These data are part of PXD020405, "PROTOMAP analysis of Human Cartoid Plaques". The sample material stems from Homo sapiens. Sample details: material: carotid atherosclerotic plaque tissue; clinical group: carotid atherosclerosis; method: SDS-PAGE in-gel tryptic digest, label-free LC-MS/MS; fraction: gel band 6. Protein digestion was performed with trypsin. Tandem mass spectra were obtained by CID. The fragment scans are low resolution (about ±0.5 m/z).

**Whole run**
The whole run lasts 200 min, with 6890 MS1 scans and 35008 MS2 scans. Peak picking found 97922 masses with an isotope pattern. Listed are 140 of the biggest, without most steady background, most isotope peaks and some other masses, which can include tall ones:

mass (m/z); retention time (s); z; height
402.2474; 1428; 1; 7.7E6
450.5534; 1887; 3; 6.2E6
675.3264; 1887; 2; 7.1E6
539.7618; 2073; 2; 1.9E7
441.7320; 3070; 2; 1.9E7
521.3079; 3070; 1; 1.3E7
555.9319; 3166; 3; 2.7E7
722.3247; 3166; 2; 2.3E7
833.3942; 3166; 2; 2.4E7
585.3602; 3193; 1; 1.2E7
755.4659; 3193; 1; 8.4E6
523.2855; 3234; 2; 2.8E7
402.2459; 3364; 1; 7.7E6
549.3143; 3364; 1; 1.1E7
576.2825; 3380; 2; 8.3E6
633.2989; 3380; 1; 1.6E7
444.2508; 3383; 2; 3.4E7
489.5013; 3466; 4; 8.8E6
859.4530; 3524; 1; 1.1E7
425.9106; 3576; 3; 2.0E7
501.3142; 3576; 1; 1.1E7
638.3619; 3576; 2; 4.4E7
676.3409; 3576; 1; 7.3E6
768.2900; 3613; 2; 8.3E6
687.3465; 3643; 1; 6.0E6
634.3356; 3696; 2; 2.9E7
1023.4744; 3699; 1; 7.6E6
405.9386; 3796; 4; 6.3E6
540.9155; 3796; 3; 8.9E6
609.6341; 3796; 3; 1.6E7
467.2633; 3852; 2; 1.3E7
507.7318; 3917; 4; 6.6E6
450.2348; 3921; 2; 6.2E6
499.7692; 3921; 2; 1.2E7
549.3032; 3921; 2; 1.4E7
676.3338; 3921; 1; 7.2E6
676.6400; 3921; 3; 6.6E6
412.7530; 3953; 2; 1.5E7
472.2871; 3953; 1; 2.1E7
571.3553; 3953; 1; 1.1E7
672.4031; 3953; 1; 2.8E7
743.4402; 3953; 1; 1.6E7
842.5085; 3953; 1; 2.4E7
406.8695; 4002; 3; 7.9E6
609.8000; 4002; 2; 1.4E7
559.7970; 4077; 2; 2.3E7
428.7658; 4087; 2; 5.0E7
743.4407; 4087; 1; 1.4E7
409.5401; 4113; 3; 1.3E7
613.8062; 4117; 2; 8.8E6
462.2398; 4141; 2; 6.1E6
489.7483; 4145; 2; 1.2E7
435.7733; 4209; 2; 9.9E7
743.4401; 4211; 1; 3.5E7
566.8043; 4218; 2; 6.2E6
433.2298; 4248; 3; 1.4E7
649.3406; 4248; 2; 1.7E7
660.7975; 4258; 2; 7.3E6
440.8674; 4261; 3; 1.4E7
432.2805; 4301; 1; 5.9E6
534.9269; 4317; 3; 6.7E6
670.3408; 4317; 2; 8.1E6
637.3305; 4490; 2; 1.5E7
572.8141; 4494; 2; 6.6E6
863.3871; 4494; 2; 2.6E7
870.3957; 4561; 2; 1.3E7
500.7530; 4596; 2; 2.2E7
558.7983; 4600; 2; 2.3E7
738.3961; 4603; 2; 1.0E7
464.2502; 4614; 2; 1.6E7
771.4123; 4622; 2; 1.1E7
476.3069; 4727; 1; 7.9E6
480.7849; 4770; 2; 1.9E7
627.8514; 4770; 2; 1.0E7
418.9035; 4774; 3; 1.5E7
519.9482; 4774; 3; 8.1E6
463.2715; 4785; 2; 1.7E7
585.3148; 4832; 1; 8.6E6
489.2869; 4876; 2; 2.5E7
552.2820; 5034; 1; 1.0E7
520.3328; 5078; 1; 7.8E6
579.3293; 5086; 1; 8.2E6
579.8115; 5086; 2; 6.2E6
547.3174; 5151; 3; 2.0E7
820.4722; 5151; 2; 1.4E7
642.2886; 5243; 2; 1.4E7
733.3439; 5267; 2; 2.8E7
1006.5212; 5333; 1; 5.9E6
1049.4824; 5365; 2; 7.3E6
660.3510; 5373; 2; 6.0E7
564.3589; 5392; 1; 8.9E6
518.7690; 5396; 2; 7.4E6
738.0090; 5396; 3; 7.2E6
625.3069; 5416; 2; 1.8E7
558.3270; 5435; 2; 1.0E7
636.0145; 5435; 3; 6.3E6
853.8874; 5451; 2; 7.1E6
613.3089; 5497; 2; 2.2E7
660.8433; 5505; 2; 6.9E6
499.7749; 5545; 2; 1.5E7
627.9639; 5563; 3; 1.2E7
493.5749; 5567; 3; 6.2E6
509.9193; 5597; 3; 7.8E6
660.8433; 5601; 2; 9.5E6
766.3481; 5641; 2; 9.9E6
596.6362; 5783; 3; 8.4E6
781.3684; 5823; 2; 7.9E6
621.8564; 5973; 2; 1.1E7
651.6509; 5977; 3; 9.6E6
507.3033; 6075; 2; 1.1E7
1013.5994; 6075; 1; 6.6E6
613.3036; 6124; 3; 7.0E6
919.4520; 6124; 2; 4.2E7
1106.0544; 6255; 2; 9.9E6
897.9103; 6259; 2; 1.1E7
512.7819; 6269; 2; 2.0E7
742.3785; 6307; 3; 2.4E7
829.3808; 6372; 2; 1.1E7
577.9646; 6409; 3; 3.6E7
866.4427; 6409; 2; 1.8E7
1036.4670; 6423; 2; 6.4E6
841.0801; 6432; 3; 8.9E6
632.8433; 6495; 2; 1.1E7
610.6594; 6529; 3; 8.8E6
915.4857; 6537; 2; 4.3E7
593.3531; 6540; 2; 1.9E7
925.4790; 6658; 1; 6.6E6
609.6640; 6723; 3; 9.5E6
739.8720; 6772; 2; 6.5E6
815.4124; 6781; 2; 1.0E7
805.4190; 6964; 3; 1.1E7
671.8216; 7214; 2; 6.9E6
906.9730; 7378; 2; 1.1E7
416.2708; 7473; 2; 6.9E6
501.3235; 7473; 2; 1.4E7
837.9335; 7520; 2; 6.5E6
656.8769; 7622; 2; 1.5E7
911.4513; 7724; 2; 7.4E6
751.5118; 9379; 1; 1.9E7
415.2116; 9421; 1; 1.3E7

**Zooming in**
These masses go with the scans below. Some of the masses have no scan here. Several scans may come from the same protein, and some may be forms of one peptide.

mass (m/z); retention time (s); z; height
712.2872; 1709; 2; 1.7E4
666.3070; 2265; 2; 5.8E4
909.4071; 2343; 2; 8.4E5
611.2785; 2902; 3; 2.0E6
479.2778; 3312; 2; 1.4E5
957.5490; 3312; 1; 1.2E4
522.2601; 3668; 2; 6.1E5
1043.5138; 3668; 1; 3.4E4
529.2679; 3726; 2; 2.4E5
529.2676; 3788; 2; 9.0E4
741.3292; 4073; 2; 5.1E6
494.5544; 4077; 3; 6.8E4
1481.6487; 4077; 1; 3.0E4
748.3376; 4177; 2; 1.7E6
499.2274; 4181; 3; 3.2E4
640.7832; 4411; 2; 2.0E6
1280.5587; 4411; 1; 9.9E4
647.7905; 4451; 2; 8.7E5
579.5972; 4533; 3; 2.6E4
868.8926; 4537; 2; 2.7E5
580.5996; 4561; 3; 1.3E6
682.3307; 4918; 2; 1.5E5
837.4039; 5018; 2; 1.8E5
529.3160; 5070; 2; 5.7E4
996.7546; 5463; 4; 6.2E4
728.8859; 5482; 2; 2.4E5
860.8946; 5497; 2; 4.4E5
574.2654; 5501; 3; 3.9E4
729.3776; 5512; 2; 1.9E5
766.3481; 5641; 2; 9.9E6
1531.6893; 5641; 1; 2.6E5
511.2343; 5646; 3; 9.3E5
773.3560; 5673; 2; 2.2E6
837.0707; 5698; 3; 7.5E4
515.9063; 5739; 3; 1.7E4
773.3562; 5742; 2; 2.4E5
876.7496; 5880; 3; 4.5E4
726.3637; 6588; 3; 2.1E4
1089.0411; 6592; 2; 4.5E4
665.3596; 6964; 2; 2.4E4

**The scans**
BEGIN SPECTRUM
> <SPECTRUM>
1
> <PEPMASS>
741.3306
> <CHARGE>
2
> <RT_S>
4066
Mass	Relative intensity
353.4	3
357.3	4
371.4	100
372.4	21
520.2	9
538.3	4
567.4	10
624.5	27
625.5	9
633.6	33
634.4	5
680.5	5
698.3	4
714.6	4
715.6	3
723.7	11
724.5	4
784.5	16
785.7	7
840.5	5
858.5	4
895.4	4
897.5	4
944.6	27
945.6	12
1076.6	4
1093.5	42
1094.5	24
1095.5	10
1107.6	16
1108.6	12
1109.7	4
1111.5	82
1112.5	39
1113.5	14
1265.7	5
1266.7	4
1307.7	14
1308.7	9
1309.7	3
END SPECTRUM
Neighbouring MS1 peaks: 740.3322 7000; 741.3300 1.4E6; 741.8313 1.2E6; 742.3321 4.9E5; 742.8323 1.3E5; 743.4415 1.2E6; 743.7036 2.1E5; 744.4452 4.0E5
Candidate peptides: {"SEGTYC[Carbamidomethyl]C[Carbamidomethyl]GPVPVR": 0.99}
Source protein: Protein-glutamine gamma-glutamyltransferase 2 (TGM2, P21980)
Assigned peaks:
371.4: y3 +PVR
567.4: y5 +PV
624.5: y6 +G
784.5: y7 +C[Carbamidomethyl]
944.6: y8 +C[Carbamidomethyl]
1107.6: y9 +Y
1265.7: y11 +GT
633.6: y11++
538.3: b5
698.3: b6 +C[Carbamidomethyl]
858.5: b7 +C[Carbamidomethyl]
1111.5: b10 +GPV
1307.7: b12 +PV
353.4: y3-H2O
357.3: b4-H2O
520.2: b5-H2O
680.5: b6-H2O
840.5: b7-H2O
897.5: b8-H2O
1093.5: b10-H2O
372.4: y3 isotope
625.5: y6 isotope
785.7: y7 isotope
945.6: y8 isotope
1094.5: b10-H2O isotope
1108.6: y9 isotope
1112.5: b10 isotope
1266.7: y11 isotope
1308.7: b12 isotope

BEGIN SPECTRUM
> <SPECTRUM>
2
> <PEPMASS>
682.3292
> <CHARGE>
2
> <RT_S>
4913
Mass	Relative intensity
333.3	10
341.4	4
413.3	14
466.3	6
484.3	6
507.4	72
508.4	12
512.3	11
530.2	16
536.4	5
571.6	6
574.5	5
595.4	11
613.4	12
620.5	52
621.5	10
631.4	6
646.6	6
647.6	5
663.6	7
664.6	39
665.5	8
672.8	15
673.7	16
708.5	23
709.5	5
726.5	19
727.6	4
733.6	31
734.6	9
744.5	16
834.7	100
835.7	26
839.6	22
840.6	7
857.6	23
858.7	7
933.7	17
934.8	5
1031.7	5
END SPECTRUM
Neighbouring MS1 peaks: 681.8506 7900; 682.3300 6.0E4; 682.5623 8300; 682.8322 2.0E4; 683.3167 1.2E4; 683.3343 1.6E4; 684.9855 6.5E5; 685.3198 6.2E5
Candidate peptides: {"EGDEVTLIC[Propionamide]SAR": 0.90}
Source protein: Basal cell adhesion molecule (BCAM, P50895)
Assigned peaks:
333.3: y3 +SAR
507.4: y4 +C[Propionamide]
620.5: y5 +I
733.6: y6 +L
834.7: y7 +T
933.7: y8 +V
631.4: b6
744.5: b7 +L
857.6: b8 +I
1031.7: b9 +C[Propionamide]
413.3: b4-H2O
512.3: b5-H2O
613.4: b6-H2O
726.5: b7-H2O
839.6: b8-H2O
673.7: prec-H2O++
508.4: y4 isotope
621.5: y5 isotope
727.6: b7-H2O isotope
734.6: y6 isotope
835.7: y7 isotope
858.7: b8 isotope
934.8: y8 isotope

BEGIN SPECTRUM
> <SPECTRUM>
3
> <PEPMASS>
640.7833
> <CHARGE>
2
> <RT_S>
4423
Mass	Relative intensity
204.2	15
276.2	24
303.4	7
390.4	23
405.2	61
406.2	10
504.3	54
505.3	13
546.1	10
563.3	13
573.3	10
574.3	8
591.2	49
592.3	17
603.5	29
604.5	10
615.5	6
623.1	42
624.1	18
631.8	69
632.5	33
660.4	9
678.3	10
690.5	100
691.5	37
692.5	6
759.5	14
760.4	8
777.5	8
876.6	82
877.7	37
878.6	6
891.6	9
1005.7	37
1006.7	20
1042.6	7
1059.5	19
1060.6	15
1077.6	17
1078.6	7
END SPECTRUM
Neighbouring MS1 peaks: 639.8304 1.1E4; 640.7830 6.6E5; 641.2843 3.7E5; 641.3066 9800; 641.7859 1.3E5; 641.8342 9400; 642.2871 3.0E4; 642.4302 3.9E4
Candidate peptides: {"C[Carbamidomethyl]DEWSVNSVGK": 0.99}
Source protein: Serotransferrin (TF, P02787)
Assigned peaks:
204.2: y2 +GK
303.4: y3 +V
390.4: y4 +S
504.3: y5 +N
603.5: y6 +V
690.5: y7 +S
876.6: y8 +W
1005.7: y9 +E
276.2: b2 +C[Carbamidomethyl]D
405.2: b3 +E
591.2: b4 +W
678.3: b5 +S
777.5: b6 +V
1077.6: b9 +NSV
573.3: b4-H2O
660.4: b5-H2O
1059.5: b9-H2O
563.3: a4
631.8: prec-H2O++
406.2: b3 isotope
505.3: y5 isotope
592.3: b4 isotope
604.5: y6 isotope
691.5: y7 isotope
877.7: y8 isotope
1006.7: y9 isotope
1060.6: b9-H2O isotope
1078.6: b9 isotope

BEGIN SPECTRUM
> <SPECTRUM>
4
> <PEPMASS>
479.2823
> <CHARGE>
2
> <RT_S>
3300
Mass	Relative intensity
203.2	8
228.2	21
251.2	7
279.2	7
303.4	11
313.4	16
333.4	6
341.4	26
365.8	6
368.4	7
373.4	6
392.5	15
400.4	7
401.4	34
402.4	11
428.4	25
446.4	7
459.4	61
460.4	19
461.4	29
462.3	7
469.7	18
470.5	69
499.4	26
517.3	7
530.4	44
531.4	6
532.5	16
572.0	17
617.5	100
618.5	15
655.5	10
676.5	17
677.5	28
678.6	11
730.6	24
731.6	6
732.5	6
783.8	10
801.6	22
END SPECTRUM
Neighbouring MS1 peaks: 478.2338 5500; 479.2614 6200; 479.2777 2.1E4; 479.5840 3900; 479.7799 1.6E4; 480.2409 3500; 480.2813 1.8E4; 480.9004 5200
Candidate peptides: {"RALSVQQR": 0.98}
Source protein: Neuropeptide FF receptor 2 (NPFFR2, Q9Y5X5)
Assigned peaks:
303.4: y2 +QR
530.4: y4 +VQ
617.5: y5 +S
730.6: y6 +L
365.8: y6++
801.6: y7 +A
401.4: y7++
228.2: b2 +RA
341.4: b3 +L
428.4: b4 +S
655.5: b6 +VQ
313.4: a3
400.4: a4
392.5: b7++ or y7-H2O++
470.5: prec-H2O++
531.4: y4 isotope
618.5: y5 isotope
731.6: y6 isotope

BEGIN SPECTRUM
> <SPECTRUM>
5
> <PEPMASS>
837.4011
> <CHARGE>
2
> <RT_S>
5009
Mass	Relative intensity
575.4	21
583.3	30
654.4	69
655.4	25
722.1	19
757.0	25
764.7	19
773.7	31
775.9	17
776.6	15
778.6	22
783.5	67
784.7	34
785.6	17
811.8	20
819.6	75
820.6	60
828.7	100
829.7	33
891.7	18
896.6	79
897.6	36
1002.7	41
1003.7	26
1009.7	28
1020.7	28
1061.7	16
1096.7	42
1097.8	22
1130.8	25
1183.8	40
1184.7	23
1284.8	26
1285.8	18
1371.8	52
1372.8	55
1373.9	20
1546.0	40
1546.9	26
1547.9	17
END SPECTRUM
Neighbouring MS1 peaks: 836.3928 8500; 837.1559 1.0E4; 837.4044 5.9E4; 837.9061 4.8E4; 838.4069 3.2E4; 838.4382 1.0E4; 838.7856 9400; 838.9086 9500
Candidate peptides: {"KC[Propionamide]STSSLLEAC[Carbamidomethyl]TFR": 0.75}
Source protein: Serotransferrin (TF, P02787), if the peptide is right
Assigned peaks:
583.3: y4
654.4: y5 +A
783.5: y6 +E
896.6: y7 +L
1009.7: y8 +L
1096.7: y9 +S
1183.8: y10 +S
1284.8: y11 +T
1371.8: y12 +S
1546.0: y13 +C[Propionamide]
773.7: y13++
778.6: b7
891.7: b8 +L
1020.7: b9 +E
764.7: y13-H2O++
1002.7: b9-H2O
828.7: prec-H2O++
655.4: y5 isotope
897.6: y7 isotope
1003.7: b9-H2O isotope
1097.8: y9 isotope
1184.7: y10 isotope
1285.8: y11 isotope
1372.8: y12 isotope
1546.9: y13 isotope

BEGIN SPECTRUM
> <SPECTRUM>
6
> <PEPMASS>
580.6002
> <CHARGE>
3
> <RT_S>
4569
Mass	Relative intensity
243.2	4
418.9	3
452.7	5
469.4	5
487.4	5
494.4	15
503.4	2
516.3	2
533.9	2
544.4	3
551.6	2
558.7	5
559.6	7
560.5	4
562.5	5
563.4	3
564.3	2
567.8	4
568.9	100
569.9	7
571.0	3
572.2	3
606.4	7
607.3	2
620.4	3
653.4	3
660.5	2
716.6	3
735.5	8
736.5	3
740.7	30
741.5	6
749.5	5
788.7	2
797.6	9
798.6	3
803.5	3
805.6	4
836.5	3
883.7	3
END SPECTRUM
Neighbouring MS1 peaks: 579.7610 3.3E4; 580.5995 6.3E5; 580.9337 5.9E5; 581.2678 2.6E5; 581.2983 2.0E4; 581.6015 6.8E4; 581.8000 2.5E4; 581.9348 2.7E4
Candidate peptides: {"IEC[Propionamide]VSAETTEDC[Carbamidomethyl]IAK": 0.70}
Source protein: Serotransferrin (TF, P02787), if the peptide is right
Assigned peaks:
606.4: y5
735.5: y6 +E
836.5: y7 +T
418.9: y7++
469.4: y8++ +T
533.9: y9++ +E
568.9: y10++ +A
749.5: y13++ +C[Propionamide]VS
243.2: b2 +IE
516.3: b4 +C[Propionamide]V
803.5: b7 +SAE
797.6: b14++
740.7: y13-H2O++
494.4: b9-H2O++
607.3: y5 isotope
736.5: y6 isotope

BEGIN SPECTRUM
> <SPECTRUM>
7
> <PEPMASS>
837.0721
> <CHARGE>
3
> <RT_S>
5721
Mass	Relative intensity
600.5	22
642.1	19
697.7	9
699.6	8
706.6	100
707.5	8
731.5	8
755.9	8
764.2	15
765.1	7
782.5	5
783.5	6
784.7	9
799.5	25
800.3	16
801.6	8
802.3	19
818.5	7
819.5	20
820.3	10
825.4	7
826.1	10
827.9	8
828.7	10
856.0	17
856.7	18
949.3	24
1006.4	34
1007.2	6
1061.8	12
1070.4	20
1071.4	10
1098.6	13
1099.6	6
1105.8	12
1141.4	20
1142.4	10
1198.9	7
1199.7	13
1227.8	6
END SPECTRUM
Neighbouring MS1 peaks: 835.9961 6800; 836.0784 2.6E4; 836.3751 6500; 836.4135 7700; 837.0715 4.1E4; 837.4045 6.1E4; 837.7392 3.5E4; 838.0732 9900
Candidate peptides: no confident match

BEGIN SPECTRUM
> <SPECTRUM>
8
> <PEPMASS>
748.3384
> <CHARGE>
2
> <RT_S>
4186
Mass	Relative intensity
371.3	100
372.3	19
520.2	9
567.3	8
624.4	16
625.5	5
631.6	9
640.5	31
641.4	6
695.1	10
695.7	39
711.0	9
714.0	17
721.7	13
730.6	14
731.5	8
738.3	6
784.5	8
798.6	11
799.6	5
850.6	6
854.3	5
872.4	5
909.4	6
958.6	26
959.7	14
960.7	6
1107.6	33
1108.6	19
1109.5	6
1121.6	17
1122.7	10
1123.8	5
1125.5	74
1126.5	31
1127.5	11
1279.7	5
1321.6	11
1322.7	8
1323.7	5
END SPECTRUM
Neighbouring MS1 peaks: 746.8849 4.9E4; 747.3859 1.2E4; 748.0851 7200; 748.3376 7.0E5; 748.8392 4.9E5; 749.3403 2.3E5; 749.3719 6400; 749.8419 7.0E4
Against scan 1, this peptide measures about 14.02 Da heavier. The peaks in common include that scan's y3, y5 and y6. Shifted by that mass: that scan's b7 to 872.4, b10 to 1125.5, b12 to 1321.6, y7 to 798.6, y8 to 958.6.
Candidate peptides: {"SEGTYC[Carbamidomethyl]C[Propionamide]GPVPVR": 0.90}
Source protein: Protein-glutamine gamma-glutamyltransferase 2 (TGM2, P21980)
Assigned peaks:
371.3: y3 +PVR
567.3: y5 +PV
624.4: y6 +G
798.6: y7 +C[Propionamide]
958.6: y8 +C[Carbamidomethyl]
1121.6: y9 +Y
1279.7: y11 +GT
640.5: y11++
872.4: b7
1125.5: b10 +GPV
1321.6: b12 +PV
520.2: b5-H2O
854.3: b7-H2O
1107.6: b10-H2O
372.3: y3 isotope
625.5: y6 isotope
799.6: y7 isotope
959.7: y8 isotope
1108.6: b10-H2O isotope
1122.7: y9 isotope
1126.5: b10 isotope
1322.7: b12 isotope

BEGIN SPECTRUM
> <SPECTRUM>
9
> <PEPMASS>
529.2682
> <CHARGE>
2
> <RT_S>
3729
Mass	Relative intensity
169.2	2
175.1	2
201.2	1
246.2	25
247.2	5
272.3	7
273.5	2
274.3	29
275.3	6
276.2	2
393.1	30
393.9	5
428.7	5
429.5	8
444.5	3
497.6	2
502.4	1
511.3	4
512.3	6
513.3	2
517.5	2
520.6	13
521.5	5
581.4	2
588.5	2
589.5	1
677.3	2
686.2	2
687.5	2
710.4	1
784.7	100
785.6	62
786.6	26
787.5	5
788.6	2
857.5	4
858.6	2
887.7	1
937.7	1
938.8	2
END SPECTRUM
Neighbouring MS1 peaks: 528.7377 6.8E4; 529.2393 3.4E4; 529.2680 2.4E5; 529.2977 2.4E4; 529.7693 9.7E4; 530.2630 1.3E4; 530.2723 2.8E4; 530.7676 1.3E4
Candidate peptides: {"C[Propionamide]VPVC[Carbamidomethyl]GVPR": 0.70}
Source protein: Complement C1s subcomponent (C1S, P09871), if the peptide is right
Assigned peaks:
272.3: y2 +PR
588.5: y5 +C[Carbamidomethyl]GV
784.7: y7 +PV
393.1: y7++
274.3: b2 +C[Propionamide]V
786.6: b7
246.2: a2
520.6: prec-H2O++
785.6: y7 isotope
787.5: b7 isotope

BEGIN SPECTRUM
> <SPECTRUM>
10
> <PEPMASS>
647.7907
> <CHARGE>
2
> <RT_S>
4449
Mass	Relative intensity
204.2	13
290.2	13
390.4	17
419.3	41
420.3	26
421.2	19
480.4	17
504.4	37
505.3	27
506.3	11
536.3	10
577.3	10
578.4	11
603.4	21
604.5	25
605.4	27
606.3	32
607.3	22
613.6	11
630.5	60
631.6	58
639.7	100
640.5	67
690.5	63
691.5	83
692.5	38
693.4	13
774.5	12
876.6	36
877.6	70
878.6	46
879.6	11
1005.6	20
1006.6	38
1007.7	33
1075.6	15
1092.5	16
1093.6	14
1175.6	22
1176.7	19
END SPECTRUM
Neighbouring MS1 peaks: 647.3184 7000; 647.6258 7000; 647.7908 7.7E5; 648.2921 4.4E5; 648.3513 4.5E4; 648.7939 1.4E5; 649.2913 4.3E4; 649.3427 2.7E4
Candidate peptides: no reliable match

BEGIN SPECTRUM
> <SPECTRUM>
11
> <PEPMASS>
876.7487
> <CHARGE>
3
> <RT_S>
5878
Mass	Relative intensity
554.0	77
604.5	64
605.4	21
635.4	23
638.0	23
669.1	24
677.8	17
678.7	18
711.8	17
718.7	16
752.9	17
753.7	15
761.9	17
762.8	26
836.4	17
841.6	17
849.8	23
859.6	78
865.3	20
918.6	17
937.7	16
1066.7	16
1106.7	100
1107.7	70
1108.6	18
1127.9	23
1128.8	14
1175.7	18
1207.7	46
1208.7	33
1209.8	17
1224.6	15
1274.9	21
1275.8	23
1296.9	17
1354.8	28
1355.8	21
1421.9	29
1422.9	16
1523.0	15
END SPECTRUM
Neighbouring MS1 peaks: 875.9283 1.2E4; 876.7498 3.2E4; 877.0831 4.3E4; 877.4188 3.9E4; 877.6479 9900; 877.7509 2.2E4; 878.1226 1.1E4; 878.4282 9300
Candidate peptides: {"VEKPTADAEAYVFTPNM[Oxidation]IC[Propionamide]AGGEK": 0.30}
Source protein: Complement C1s subcomponent (C1S, P09871), if the peptide is right
Assigned peaks:
635.4: y6
1106.7: y10
554.0: y10++
1207.7: y11 +T
604.5: y11++
1354.8: y12 +F
677.8: y12++
1175.7: b11
1274.9: b12 +V
638.0: b12++
1421.9: b13 +F
711.8: b13++
1523.0: b14 +T
761.9: b14++
669.1: y12-H2O++
1107.7: y10 isotope
1208.7: y11 isotope
1355.8: y12 isotope
1422.9: b13 isotope

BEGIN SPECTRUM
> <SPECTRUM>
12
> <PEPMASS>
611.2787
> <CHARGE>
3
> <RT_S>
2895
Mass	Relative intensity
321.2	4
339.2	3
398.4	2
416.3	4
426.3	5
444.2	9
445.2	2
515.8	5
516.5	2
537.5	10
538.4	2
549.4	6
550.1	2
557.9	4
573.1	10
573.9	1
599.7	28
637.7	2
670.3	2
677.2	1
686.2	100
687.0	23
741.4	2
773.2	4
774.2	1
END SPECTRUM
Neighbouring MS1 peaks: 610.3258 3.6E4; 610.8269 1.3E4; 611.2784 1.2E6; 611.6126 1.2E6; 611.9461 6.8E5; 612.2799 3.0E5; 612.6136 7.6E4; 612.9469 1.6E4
Candidate peptides: {"EGTC[Propionamide]PEAPTDEC[Carbamidomethyl]KPVK": 0.40}
Source protein: Serotransferrin (TF, P02787), if the peptide is right
Assigned peaks:
537.5: y9++
573.1: y10++ +A
637.7: y11++ +E
686.2: y12++ +P
773.2: y13++ +C[Propionamide]
515.8: y13+++
549.4: y14+++ +T
444.2: b4-H2O
445.2: b4-H2O isotope

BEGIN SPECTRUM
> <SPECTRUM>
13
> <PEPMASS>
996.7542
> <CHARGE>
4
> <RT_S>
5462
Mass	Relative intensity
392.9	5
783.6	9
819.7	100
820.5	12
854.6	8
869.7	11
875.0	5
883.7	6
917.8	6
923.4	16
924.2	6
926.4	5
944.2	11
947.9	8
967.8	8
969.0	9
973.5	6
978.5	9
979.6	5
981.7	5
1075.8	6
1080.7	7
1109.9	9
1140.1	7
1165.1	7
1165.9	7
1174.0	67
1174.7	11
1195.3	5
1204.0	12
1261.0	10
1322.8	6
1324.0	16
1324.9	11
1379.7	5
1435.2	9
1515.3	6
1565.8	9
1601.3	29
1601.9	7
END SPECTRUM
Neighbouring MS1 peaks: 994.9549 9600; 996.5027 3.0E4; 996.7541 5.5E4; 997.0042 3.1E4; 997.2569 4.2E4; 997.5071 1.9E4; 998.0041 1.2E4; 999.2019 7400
Candidate peptides: {"RAQQEQLLLQKQLQQQQQQ[Deamidated]PPSQLC[Carbamidomethyl]TAPASSHER": 0.25, "RAQQEQLLLQKQLQQQQQ[Deamidated]QPPSQLC[Carbamidomethyl]TAPASSHER": 0.20, "RAQQEQLLLQKQLQQQQQQPPSQ[Deamidated]LC[Carbamidomethyl]TAPASSHER": 0.15, "RAQQEQLLLQKQLQQQQ[Deamidated]QQPPSQLC[Carbamidomethyl]TAPASSHER": 0.10}
Positional isomers that this scan does not fully resolve.
Source protein: PALM2-AKAP2 fusion protein (PALM2AKAP2, Q9Y2D5), if the peptide is right
Assigned peaks under the best match:
783.6: y7
819.7: y15++
947.9: y17++ +QQ[Deamidated]
1140.1: y20++ +QQQ
1204.0: y21++ +Q
1261.0: y22++ +L
883.7: y23+++ +Q
926.4: y24+++ +K
969.0: y25+++ +Q
967.8: b8
1080.7: b9 +L
917.8: b15++
981.7: b16++ +Q
1109.9: b18++ +QQ
1174.0: b19++ +Q[Deamidated]
1435.2: b24++
1601.3: b27++ +C[Carbamidomethyl]TA
1195.3: y21-H2O++
1565.8: y27++ or b26++

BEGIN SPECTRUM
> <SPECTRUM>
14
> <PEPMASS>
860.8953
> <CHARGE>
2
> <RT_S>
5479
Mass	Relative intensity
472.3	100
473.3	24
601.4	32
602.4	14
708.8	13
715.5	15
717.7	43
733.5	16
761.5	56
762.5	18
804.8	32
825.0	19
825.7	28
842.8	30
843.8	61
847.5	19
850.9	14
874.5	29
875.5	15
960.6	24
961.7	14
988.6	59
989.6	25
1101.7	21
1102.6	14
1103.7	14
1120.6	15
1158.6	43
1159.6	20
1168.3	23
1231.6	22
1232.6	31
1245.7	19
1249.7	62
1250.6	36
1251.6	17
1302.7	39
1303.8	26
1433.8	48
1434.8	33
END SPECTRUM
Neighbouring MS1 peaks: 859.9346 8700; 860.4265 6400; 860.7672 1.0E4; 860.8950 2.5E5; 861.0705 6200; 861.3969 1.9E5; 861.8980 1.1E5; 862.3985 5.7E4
Candidate peptides: {"LC[Propionamide]MGSGLNLC[Carbamidomethyl]EPNNK": 0.90}
Source protein: Serotransferrin (TF, P02787)
Assigned peaks:
472.3: y4
601.4: y5 +E
761.5: y6 +C[Carbamidomethyl]
874.5: y7 +L
988.6: y8 +N
1101.7: y9 +L
1158.6: y10 +G
1245.7: y11 +S
1302.7: y12 +G
1433.8: y13 +M
717.7: y13++
804.8: y14++ +C[Propionamide]
733.5: b7
847.5: b8 +N
960.6: b9 +L
1120.6: b10 +C[Carbamidomethyl]
1249.7: b11 +E
715.5: b7-H2O
1103.7: b10-NH3
1231.6: b11-H2O
473.3: y4 isotope
762.5: y6 isotope
875.5: y7 isotope
961.7: b9 isotope
989.6: y8 isotope
1159.6: y10 isotope
1250.6: b11 isotope
1303.8: y12 isotope
1434.8: y13 isotope

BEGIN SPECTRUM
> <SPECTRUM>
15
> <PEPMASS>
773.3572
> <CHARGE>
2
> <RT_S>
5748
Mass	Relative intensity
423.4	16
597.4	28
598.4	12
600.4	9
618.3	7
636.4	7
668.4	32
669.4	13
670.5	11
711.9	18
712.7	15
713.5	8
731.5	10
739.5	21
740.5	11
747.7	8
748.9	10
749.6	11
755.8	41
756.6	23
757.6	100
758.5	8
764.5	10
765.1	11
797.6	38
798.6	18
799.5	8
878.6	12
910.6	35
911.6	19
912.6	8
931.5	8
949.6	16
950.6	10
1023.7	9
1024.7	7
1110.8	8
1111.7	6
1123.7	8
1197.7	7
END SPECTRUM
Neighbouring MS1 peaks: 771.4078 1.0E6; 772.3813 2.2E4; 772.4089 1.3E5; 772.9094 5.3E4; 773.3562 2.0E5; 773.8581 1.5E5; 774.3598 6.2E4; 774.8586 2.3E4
Candidate peptides: {"C[Carbamidomethyl]STSSLLEAC[Propionamide]TFR": 0.90}
Source protein: Serotransferrin (TF, P02787)
Assigned peaks:
423.4: y3 +TFR
597.4: y4 +C[Propionamide]
668.4: y5 +A
797.6: y6 +E
910.6: y7 +L
1023.7: y8 +L
1110.8: y9 +S
1197.7: y10 +S
636.4: b6
749.6: b7 +L
878.6: b8 +E
949.6: b9 +A
1123.7: b10 +C[Propionamide]
618.3: b6-H2O
731.5: b7-H2O
931.5: b9-H2O
764.5: prec-H2O++
598.4: y4 isotope
669.4: y5 isotope
798.6: y6 isotope
911.6: y7 isotope
950.6: b9 isotope
1024.7: y8 isotope
1111.7: y9 isotope

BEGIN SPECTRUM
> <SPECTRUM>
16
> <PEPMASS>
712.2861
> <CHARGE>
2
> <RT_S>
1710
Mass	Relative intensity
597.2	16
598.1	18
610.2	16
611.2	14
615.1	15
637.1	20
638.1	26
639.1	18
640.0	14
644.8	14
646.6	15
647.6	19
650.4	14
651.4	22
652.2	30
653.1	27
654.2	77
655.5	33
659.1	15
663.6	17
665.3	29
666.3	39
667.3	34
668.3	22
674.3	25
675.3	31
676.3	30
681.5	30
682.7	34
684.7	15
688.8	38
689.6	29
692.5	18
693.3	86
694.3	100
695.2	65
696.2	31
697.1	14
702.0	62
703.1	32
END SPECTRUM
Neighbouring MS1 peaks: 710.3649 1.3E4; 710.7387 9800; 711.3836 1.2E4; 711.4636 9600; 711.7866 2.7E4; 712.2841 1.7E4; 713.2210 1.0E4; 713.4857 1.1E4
Candidate peptides: {"C[Propionamide]EDVNEC[Carbamidomethyl]EAQR": 0.25}
Source protein: Fibulin-2 (FBLN2, P98095), if the peptide is right
Assigned peaks: no assignments

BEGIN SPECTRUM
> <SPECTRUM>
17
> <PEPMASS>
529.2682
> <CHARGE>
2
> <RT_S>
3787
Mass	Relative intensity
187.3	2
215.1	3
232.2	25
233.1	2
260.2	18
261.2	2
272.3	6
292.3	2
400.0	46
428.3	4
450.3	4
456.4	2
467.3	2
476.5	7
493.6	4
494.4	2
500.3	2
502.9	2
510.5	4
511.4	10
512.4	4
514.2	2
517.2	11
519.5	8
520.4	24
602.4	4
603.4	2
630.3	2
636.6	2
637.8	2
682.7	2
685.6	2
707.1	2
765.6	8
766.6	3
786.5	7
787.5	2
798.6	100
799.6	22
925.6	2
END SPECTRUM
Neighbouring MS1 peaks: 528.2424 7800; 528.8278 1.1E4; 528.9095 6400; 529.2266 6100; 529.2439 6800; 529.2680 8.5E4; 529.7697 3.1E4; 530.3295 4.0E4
Candidate peptides: {"C[Carbamidomethyl]VPVC[Propionamide]GVPR": 0.90}
Source protein: Complement C1s subcomponent (C1S, P09871)
Assigned peaks:
272.3: y2 +PR
798.6: y7
400.0: y7++
260.2: b2 +C[Carbamidomethyl]V
456.4: b4 +PV
786.5: b7 +C[Propionamide]GV
232.2: a2
520.4: prec-H2O++
787.5: b7 isotope
799.6: y7 isotope

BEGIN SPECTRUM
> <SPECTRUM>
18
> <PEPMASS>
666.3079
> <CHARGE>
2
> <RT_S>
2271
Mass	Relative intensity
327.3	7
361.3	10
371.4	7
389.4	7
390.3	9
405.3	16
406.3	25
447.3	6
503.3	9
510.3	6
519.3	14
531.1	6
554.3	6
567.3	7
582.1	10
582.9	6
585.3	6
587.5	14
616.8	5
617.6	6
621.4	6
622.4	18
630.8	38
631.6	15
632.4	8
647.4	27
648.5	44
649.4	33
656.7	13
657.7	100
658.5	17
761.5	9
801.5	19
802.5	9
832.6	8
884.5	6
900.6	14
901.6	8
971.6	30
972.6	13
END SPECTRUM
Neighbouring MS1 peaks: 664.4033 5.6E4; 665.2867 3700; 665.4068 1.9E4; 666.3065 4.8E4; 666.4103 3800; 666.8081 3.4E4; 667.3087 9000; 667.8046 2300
Candidate peptides: {"WC[Propionamide]AVSEHEATK": 0.65}
Source protein: Serotransferrin (TF, P02787), if the peptide is right
Assigned peaks:
585.3: y5
801.5: y7 +SE
900.6: y8 +V
971.6: y9 +A
361.3: b2 +WC[Propionamide]
884.5: b7
567.3: y5-H2O
503.3: a4
657.7: prec-H2O++
802.5: y7 isotope
901.6: y8 isotope
972.6: y9 isotope

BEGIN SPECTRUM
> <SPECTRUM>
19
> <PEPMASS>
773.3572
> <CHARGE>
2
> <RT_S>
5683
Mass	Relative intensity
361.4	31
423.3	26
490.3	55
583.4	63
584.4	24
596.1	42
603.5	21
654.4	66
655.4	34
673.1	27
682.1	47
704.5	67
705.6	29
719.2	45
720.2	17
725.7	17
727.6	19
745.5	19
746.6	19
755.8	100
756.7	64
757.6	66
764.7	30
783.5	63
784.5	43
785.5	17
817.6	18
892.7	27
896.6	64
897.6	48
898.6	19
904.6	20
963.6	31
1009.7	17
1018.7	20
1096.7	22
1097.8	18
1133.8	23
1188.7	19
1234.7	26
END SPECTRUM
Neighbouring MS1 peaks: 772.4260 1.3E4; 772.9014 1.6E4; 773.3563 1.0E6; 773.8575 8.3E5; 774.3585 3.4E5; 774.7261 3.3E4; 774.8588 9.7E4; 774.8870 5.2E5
Candidate peptides: {"C[Propionamide]STSSLLEAC[Carbamidomethyl]TFR": 0.70}
Source protein: Serotransferrin (TF, P02787), if the peptide is right
Assigned peaks:
423.3: y3 +TFR
583.4: y4 +C[Carbamidomethyl]
654.4: y5 +A
783.5: y6 +E
896.6: y7 +L
1009.7: y8 +L
1096.7: y9 +S
892.7: b8
963.6: b9 +A
745.5: b7-H2O
764.7: prec-H2O++
584.4: y4 isotope
655.4: y5 isotope
1097.8: y9 isotope

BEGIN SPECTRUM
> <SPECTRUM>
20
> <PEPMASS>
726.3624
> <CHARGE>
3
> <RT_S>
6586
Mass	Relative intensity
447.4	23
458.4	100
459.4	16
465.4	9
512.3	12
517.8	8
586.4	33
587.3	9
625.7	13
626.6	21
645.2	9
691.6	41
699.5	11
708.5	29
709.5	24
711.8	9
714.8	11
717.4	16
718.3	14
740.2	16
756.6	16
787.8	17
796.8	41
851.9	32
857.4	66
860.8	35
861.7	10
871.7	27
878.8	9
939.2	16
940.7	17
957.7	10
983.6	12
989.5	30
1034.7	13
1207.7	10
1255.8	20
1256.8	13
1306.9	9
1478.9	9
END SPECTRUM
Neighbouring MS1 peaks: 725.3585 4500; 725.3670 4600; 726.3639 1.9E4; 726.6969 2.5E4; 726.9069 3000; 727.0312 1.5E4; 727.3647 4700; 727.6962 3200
Candidate peptides: {"SLTYPGDTTSALVDGLQPGER": 0.90}
Source protein: Fibronectin type III domain-containing protein 1 (FNDC1, Q4ZHG4)
Assigned peaks:
458.4: y4
586.4: y5 +Q
699.5: y6 +L
756.6: y7 +G
871.7: y8 +D
857.4: y17++
989.5: y19++ +TY
465.4: b4
512.3: b10++
1207.7: b12 +AL
1306.9: b13 +V
711.8: b14++ +D
1478.9: b15 +G
740.2: b15++
796.8: b16++ +L
860.8: b17++ +Q
447.4: b4-H2O
645.2: b13-H2O++
787.8: b16-H2O++
851.9: b17-H2O++
459.4: y4 isotope
587.3: y5 isotope

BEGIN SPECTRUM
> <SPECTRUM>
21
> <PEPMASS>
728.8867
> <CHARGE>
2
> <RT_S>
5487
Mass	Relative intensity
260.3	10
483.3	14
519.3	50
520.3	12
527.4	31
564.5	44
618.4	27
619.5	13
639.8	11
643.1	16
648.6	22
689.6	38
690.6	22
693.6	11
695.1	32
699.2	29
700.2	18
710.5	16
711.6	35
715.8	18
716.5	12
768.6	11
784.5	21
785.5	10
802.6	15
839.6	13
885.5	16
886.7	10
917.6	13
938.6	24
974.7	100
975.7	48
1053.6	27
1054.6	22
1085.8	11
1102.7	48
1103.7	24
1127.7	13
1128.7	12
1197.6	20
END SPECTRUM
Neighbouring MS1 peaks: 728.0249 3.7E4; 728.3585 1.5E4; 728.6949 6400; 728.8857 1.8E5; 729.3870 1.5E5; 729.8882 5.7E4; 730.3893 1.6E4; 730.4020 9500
Candidate peptides: {"GPSLQGDLAVSGDIK": 0.99}
Source protein: Neuroblast differentiation-associated protein AHNAK (AHNAK, Q09666)
Assigned peaks:
260.3: y2 +IK
519.3: y5 +SGD
618.4: y6 +V
689.6: y7 +A
802.6: y8 +L
917.6: y9 +D
974.7: y10 +G
1102.7: y11 +Q
483.3: b5
768.6: b8 +GDL
839.6: b9 +A
938.6: b10 +V
1197.6: b13 +SGD
643.1: y13-H2O++
520.3: y5 isotope
619.5: y6 isotope
690.6: y7 isotope
975.7: y10 isotope
1103.7: y11 isotope

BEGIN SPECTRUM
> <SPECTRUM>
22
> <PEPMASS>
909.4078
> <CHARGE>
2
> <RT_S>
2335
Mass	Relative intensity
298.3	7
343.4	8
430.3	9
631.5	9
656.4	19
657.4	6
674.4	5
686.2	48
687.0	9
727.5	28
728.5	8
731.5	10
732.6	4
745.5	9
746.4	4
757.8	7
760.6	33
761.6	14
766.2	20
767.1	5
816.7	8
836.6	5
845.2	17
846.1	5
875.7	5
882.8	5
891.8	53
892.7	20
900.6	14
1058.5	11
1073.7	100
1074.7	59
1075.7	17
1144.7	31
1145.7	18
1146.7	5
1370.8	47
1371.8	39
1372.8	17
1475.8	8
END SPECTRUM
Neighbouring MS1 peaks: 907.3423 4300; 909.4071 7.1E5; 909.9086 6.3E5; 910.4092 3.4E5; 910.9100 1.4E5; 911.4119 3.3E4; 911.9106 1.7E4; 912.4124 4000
Candidate peptides: {"EGTC[Carbamidomethyl]PEAPTDEC[Carbamidomethyl]KPVK": 0.99}
Source protein: Serotransferrin (TF, P02787)
Assigned peaks:
343.4: y3 +PVK
631.5: y5 +C[Carbamidomethyl]K
760.6: y6 +E
875.7: y7 +D
1073.7: y9 +PT
1144.7: y10 +A
1370.8: y12 +PE
686.2: y12++
766.2: y13++ +C[Carbamidomethyl]
816.7: y14++ +T
845.2: y15++ +G
674.4: b6
745.5: b7 +A
1058.5: b10 +PTD
1475.8: b13 +EC[Carbamidomethyl]K
430.3: b4-H2O
656.4: b6-H2O
727.5: b7-H2O
900.6: prec-H2O++
728.5: b7-H2O isotope
746.4: b7 isotope
761.6: y6 isotope
1074.7: y9 isotope
1145.7: y10 isotope
1371.8: y12 isotope

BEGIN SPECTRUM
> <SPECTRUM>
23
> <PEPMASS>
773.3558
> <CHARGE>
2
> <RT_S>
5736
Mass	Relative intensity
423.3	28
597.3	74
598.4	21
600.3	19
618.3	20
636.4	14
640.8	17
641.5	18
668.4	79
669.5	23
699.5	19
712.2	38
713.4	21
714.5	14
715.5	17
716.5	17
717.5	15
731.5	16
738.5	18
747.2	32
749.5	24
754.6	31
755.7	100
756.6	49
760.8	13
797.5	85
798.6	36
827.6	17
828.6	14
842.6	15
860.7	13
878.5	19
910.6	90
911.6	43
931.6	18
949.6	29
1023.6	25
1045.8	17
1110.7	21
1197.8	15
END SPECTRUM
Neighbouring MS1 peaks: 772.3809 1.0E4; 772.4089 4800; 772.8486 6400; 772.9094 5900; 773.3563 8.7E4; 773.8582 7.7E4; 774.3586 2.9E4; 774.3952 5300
Same precursor as scan 15 and at about the same time. The peaks in common include that scan's y3, y4, y5, y6, y7, y8, y9 and y10.
Candidate peptides: {"C[Carbamidomethyl]STSSLLEAC[Propionamide]TFR": 0.90}
Source protein: Serotransferrin (TF, P02787)
Assigned peaks:
423.3: y3 +TFR
597.3: y4 +C[Propionamide]
668.4: y5 +A
797.5: y6 +E
910.6: y7 +L
1023.6: y8 +L
1110.7: y9 +S
1197.8: y10 +S
636.4: b6
749.5: b7 +L
878.5: b8 +E
949.6: b9 +A
618.3: b6-H2O
731.5: b7-H2O
931.6: b9-H2O
598.4: y4 isotope
669.5: y5 isotope
798.6: y6 isotope
911.6: y7 isotope

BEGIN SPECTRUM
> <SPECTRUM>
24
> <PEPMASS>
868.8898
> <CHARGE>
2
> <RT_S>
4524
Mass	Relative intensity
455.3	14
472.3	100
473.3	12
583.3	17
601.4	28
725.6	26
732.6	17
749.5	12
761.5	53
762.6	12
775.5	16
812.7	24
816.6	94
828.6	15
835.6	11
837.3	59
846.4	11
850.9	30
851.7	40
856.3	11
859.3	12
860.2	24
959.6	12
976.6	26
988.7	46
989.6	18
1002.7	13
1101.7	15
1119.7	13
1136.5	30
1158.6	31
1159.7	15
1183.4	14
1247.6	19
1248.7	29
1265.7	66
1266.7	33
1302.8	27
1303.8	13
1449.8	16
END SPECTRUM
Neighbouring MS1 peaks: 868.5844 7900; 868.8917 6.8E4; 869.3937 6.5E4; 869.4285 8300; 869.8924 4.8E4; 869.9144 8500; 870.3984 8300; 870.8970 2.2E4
Compared with scan 14, the neutral mass is about 15.99 Da heavier. Recurring here: that scan's y4, y5, y6, y8, y9, y10 and y12. Moved by the same mass: scan 14's b7 to 749.5, b9 to 976.6, b10 to 1136.5, b11 to 1265.7, y13 to 1449.8.
Candidate peptides: {"LC[Propionamide]M[Oxidation]GSGLNLC[Carbamidomethyl]EPNNK": 0.90}
Source protein: Serotransferrin (TF, P02787)
Assigned peaks:
472.3: y4
601.4: y5 +E
761.5: y6 +C[Carbamidomethyl]
988.7: y8 +NL
1101.7: y9 +L
1158.6: y10 +G
1302.8: y12 +GS
1449.8: y13 +M[Oxidation]
725.6: y13++
812.7: y14++ +C[Propionamide]
749.5: b7
976.6: b9 +NL
1136.5: b10 +C[Carbamidomethyl]
1265.7: b11 +E
455.3: y4-NH3
583.3: y5-H2O
846.4: b8-NH3
959.6: b9-NH3
1119.7: b10-NH3
1247.6: b11-H2O
1248.7: b11-NH3
860.2: prec-H2O++
473.3: y4 isotope
762.6: y6 isotope
989.6: y8 isotope
1159.7: y10 isotope
1266.7: b11 isotope
1303.8: y12 isotope

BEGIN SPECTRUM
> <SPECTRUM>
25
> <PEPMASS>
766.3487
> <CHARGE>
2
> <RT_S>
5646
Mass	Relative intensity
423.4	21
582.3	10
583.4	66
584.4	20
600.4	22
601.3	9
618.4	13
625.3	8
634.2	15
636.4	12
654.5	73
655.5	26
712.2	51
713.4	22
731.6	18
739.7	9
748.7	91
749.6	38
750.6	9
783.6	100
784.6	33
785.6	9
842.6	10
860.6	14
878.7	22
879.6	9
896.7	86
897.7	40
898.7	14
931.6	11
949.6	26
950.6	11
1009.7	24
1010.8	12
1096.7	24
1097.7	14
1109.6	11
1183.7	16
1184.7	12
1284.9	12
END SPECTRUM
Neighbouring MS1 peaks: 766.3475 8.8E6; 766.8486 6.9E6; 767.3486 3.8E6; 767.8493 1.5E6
Compared with scan 23, the neutral mass is about 14.01 Da lighter. The peaks in common include scan 23's b6, b8, b9 and y3. Shifted by that mass: scan 23's y4 to 583.4, y5 to 654.5, y6 to 783.6, y7 to 896.7, y8 to 1009.7.
Candidate peptides: {"C[Carbamidomethyl]STSSLLEAC[Carbamidomethyl]TFR": 0.99}
Source protein: Serotransferrin (TF, P02787)
Assigned peaks:
423.4: y3 +TFR
583.4: y4 +C[Carbamidomethyl]
654.5: y5 +A
783.6: y6 +E
896.7: y7 +L
1009.7: y8 +L
1096.7: y9 +S
1183.7: y10 +S
1284.9: y11 +T
636.4: b6
878.7: b8 +LE
949.6: b9 +A
1109.6: b10 +C[Carbamidomethyl]
634.2: y11-H2O++
618.4: b6-H2O
731.6: b7-H2O
860.6: b8-H2O
931.6: b9-H2O
584.4: y4 isotope
655.5: y5 isotope
784.6: y6 isotope
897.7: y7 isotope
950.6: b9 isotope
1010.8: y8 isotope
1097.7: y9 isotope
1184.7: y10 isotope

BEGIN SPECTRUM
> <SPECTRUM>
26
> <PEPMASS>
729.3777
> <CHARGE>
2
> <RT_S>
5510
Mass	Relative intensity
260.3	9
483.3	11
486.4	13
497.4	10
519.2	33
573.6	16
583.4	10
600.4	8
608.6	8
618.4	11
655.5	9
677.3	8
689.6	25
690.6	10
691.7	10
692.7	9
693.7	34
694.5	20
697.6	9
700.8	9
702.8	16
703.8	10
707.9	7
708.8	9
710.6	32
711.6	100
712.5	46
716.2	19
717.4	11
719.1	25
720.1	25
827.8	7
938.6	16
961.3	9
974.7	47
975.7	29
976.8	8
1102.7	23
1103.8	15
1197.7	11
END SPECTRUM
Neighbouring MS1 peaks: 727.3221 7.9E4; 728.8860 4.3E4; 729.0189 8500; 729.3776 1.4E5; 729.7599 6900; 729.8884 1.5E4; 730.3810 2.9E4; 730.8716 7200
Candidate peptides: {"GPSLQGDLAVSGDIK as its M+1 isotope": 0.85}
Source protein: Neuroblast differentiation-associated protein AHNAK (AHNAK, Q09666)
Assigned peaks:
260.3: y2 +IK
519.2: y5 +SGD
618.4: y6 +V
689.6: y7 +A
974.7: y10 +GDL
1102.7: y11 +Q
608.6: y12++ +L
483.3: b5
655.5: b7 +GD
938.6: b10 +LAV
1197.7: b13 +SGD
600.4: y6-H2O
690.6: y7 isotope
975.7: y10 isotope
1103.8: y11 isotope

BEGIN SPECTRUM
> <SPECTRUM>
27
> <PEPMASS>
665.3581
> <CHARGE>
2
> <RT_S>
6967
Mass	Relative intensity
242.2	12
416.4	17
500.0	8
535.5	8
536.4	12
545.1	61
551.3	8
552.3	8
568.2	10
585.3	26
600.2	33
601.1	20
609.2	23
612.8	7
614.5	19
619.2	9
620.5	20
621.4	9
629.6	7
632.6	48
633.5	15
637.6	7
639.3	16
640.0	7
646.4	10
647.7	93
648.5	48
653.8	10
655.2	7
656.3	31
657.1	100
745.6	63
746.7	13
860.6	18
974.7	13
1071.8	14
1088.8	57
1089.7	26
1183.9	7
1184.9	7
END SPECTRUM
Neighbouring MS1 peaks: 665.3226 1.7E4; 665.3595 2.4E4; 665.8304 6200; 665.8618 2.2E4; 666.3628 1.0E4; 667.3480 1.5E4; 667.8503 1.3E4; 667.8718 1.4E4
Candidate peptides: {"LQNNDISELRK": 0.99}
Source protein: Biglycan (BGN, P21810)
Assigned peaks:
416.4: y3 +LRK
632.6: y5 +SE
745.6: y6 +I
860.6: y7 +D
974.7: y8 +N
1088.8: y9 +N
545.1: y9++
609.2: y10++ +Q
242.2: b2 +LQ
585.3: b5 +NND
1183.9: b10
614.5: y5-H2O
1071.8: y9-NH3
600.2: y10-H2O++
656.3: prec-H2O++
633.5: y5 isotope
746.7: y6 isotope
1089.7: y9 isotope

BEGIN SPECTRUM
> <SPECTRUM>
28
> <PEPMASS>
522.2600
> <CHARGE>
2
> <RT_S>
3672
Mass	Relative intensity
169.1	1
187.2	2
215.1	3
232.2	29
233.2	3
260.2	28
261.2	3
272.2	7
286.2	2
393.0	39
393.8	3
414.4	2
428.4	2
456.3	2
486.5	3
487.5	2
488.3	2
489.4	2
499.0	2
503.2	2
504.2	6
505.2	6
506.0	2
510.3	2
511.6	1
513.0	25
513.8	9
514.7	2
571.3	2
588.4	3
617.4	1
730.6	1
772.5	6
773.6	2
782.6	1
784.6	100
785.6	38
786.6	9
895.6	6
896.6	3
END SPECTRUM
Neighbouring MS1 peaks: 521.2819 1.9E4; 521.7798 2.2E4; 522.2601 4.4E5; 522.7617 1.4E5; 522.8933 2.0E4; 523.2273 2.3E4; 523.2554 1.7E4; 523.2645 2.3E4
Compared with scan 17, this peptide measures about 14.02 Da lighter. The peaks in common include that scan's b2, b4 and y2. Moved by the same mass, divided by the ion's charge: scan 17's b7 to 772.5, y7 to 784.6, y7++ to 393.0.
Candidate peptides: {"C[Carbamidomethyl]VPVC[Carbamidomethyl]GVPR": 0.95}
Source protein: Complement C1s subcomponent (C1S, P09871)
Assigned peaks:
272.2: y2 +PR
784.6: y7
393.0: y7++
260.2: b2 +C[Carbamidomethyl]V
456.3: b4 +PV
772.5: b7 +C[Carbamidomethyl]GV
232.2: a2
513.0: prec-H2O++
773.6: b7 isotope
785.6: y7 isotope

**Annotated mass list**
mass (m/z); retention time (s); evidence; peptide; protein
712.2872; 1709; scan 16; C[Propionamide]EDVNEC[Carbamidomethyl]EAQR (only a guess); FBLN2, if the peptide is right
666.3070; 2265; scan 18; WC[Propionamide]AVSEHEATK (uncertain); TF, if the peptide is right
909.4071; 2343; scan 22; EGTC[Carbamidomethyl]PEAPTDEC[Carbamidomethyl]KPVK; TF
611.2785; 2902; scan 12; EGTC[Propionamide]PEAPTDEC[Carbamidomethyl]KPVK (only a guess); TF, if the peptide is right
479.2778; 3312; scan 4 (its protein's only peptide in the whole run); RALSVQQR; NPFFR2 (rests on one peptide)
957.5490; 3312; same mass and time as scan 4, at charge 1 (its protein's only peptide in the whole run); RALSVQQR; NPFFR2 (rests on one peptide)
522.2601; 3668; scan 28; C[Carbamidomethyl]VPVC[Carbamidomethyl]GVPR; C1S
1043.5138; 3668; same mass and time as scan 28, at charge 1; C[Carbamidomethyl]VPVC[Carbamidomethyl]GVPR; C1S
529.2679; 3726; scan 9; C[Propionamide]VPVC[Carbamidomethyl]GVPR (uncertain); C1S, if the peptide is right
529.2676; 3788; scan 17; C[Carbamidomethyl]VPVC[Propionamide]GVPR; C1S
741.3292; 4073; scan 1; SEGTYC[Carbamidomethyl]C[Carbamidomethyl]GPVPVR; TGM2
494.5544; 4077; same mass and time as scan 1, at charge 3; SEGTYC[Carbamidomethyl]C[Carbamidomethyl]GPVPVR; TGM2
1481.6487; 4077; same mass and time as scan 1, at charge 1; SEGTYC[Carbamidomethyl]C[Carbamidomethyl]GPVPVR; TGM2
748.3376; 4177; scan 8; SEGTYC[Carbamidomethyl]C[Propionamide]GPVPVR; TGM2
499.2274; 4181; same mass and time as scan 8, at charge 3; SEGTYC[Carbamidomethyl]C[Propionamide]GPVPVR; TGM2
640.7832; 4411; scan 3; C[Carbamidomethyl]DEWSVNSVGK; TF
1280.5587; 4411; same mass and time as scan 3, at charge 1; C[Carbamidomethyl]DEWSVNSVGK; TF
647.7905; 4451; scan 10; unknown; -
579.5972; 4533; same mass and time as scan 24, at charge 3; LC[Propionamide]M[Oxidation]GSGLNLC[Carbamidomethyl]EPNNK; TF
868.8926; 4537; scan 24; LC[Propionamide]M[Oxidation]GSGLNLC[Carbamidomethyl]EPNNK; TF
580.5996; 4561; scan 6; IEC[Propionamide]VSAETTEDC[Carbamidomethyl]IAK (uncertain); TF, if the peptide is right
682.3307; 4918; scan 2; EGDEVTLIC[Propionamide]SAR; BCAM
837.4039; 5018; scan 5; KC[Propionamide]STSSLLEAC[Carbamidomethyl]TFR (uncertain); TF, if the peptide is right
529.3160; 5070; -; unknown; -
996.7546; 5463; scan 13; RAQQEQLLLQKQLQQQQQQ[Deamidated]PPSQLC[Carbamidomethyl]TAPASSHER (only a guess); PALM2AKAP2, if the peptide is right
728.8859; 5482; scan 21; GPSLQGDLAVSGDIK; AHNAK
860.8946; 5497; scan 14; LC[Propionamide]MGSGLNLC[Carbamidomethyl]EPNNK; TF
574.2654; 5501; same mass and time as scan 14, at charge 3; LC[Propionamide]MGSGLNLC[Carbamidomethyl]EPNNK; TF
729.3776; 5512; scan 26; GPSLQGDLAVSGDIK as its M+1 isotope; AHNAK
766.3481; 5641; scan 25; C[Carbamidomethyl]STSSLLEAC[Carbamidomethyl]TFR; TF
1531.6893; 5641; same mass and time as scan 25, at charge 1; C[Carbamidomethyl]STSSLLEAC[Carbamidomethyl]TFR; TF
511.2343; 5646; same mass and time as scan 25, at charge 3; C[Carbamidomethyl]STSSLLEAC[Carbamidomethyl]TFR; TF
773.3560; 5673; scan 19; C[Propionamide]STSSLLEAC[Carbamidomethyl]TFR (uncertain); TF, if the peptide is right
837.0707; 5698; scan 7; unknown; -
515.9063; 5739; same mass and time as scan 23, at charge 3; C[Carbamidomethyl]STSSLLEAC[Propionamide]TFR; TF
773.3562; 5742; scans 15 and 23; C[Carbamidomethyl]STSSLLEAC[Propionamide]TFR; TF
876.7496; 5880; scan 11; VEKPTADAEAYVFTPNM[Oxidation]IC[Propionamide]AGGEK (only a guess); C1S, if the peptide is right
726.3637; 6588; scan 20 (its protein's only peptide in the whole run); SLTYPGDTTSALVDGLQPGER; FNDC1 (rests on one peptide)
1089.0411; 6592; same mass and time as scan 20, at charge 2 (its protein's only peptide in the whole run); SLTYPGDTTSALVDGLQPGER; FNDC1 (rests on one peptide)
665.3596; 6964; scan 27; LQNNDISELRK; BGN

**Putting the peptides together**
- Scans 3, 14, 15, 22, 23, 24 and 25: 4 peptides of Serotransferrin (TF, P02787). These scans cover residues 347-362, 374-384, 516-530 and 684-696 of its 698 residues. Scans 5, 6, 12, 18 and 19 may belong here too.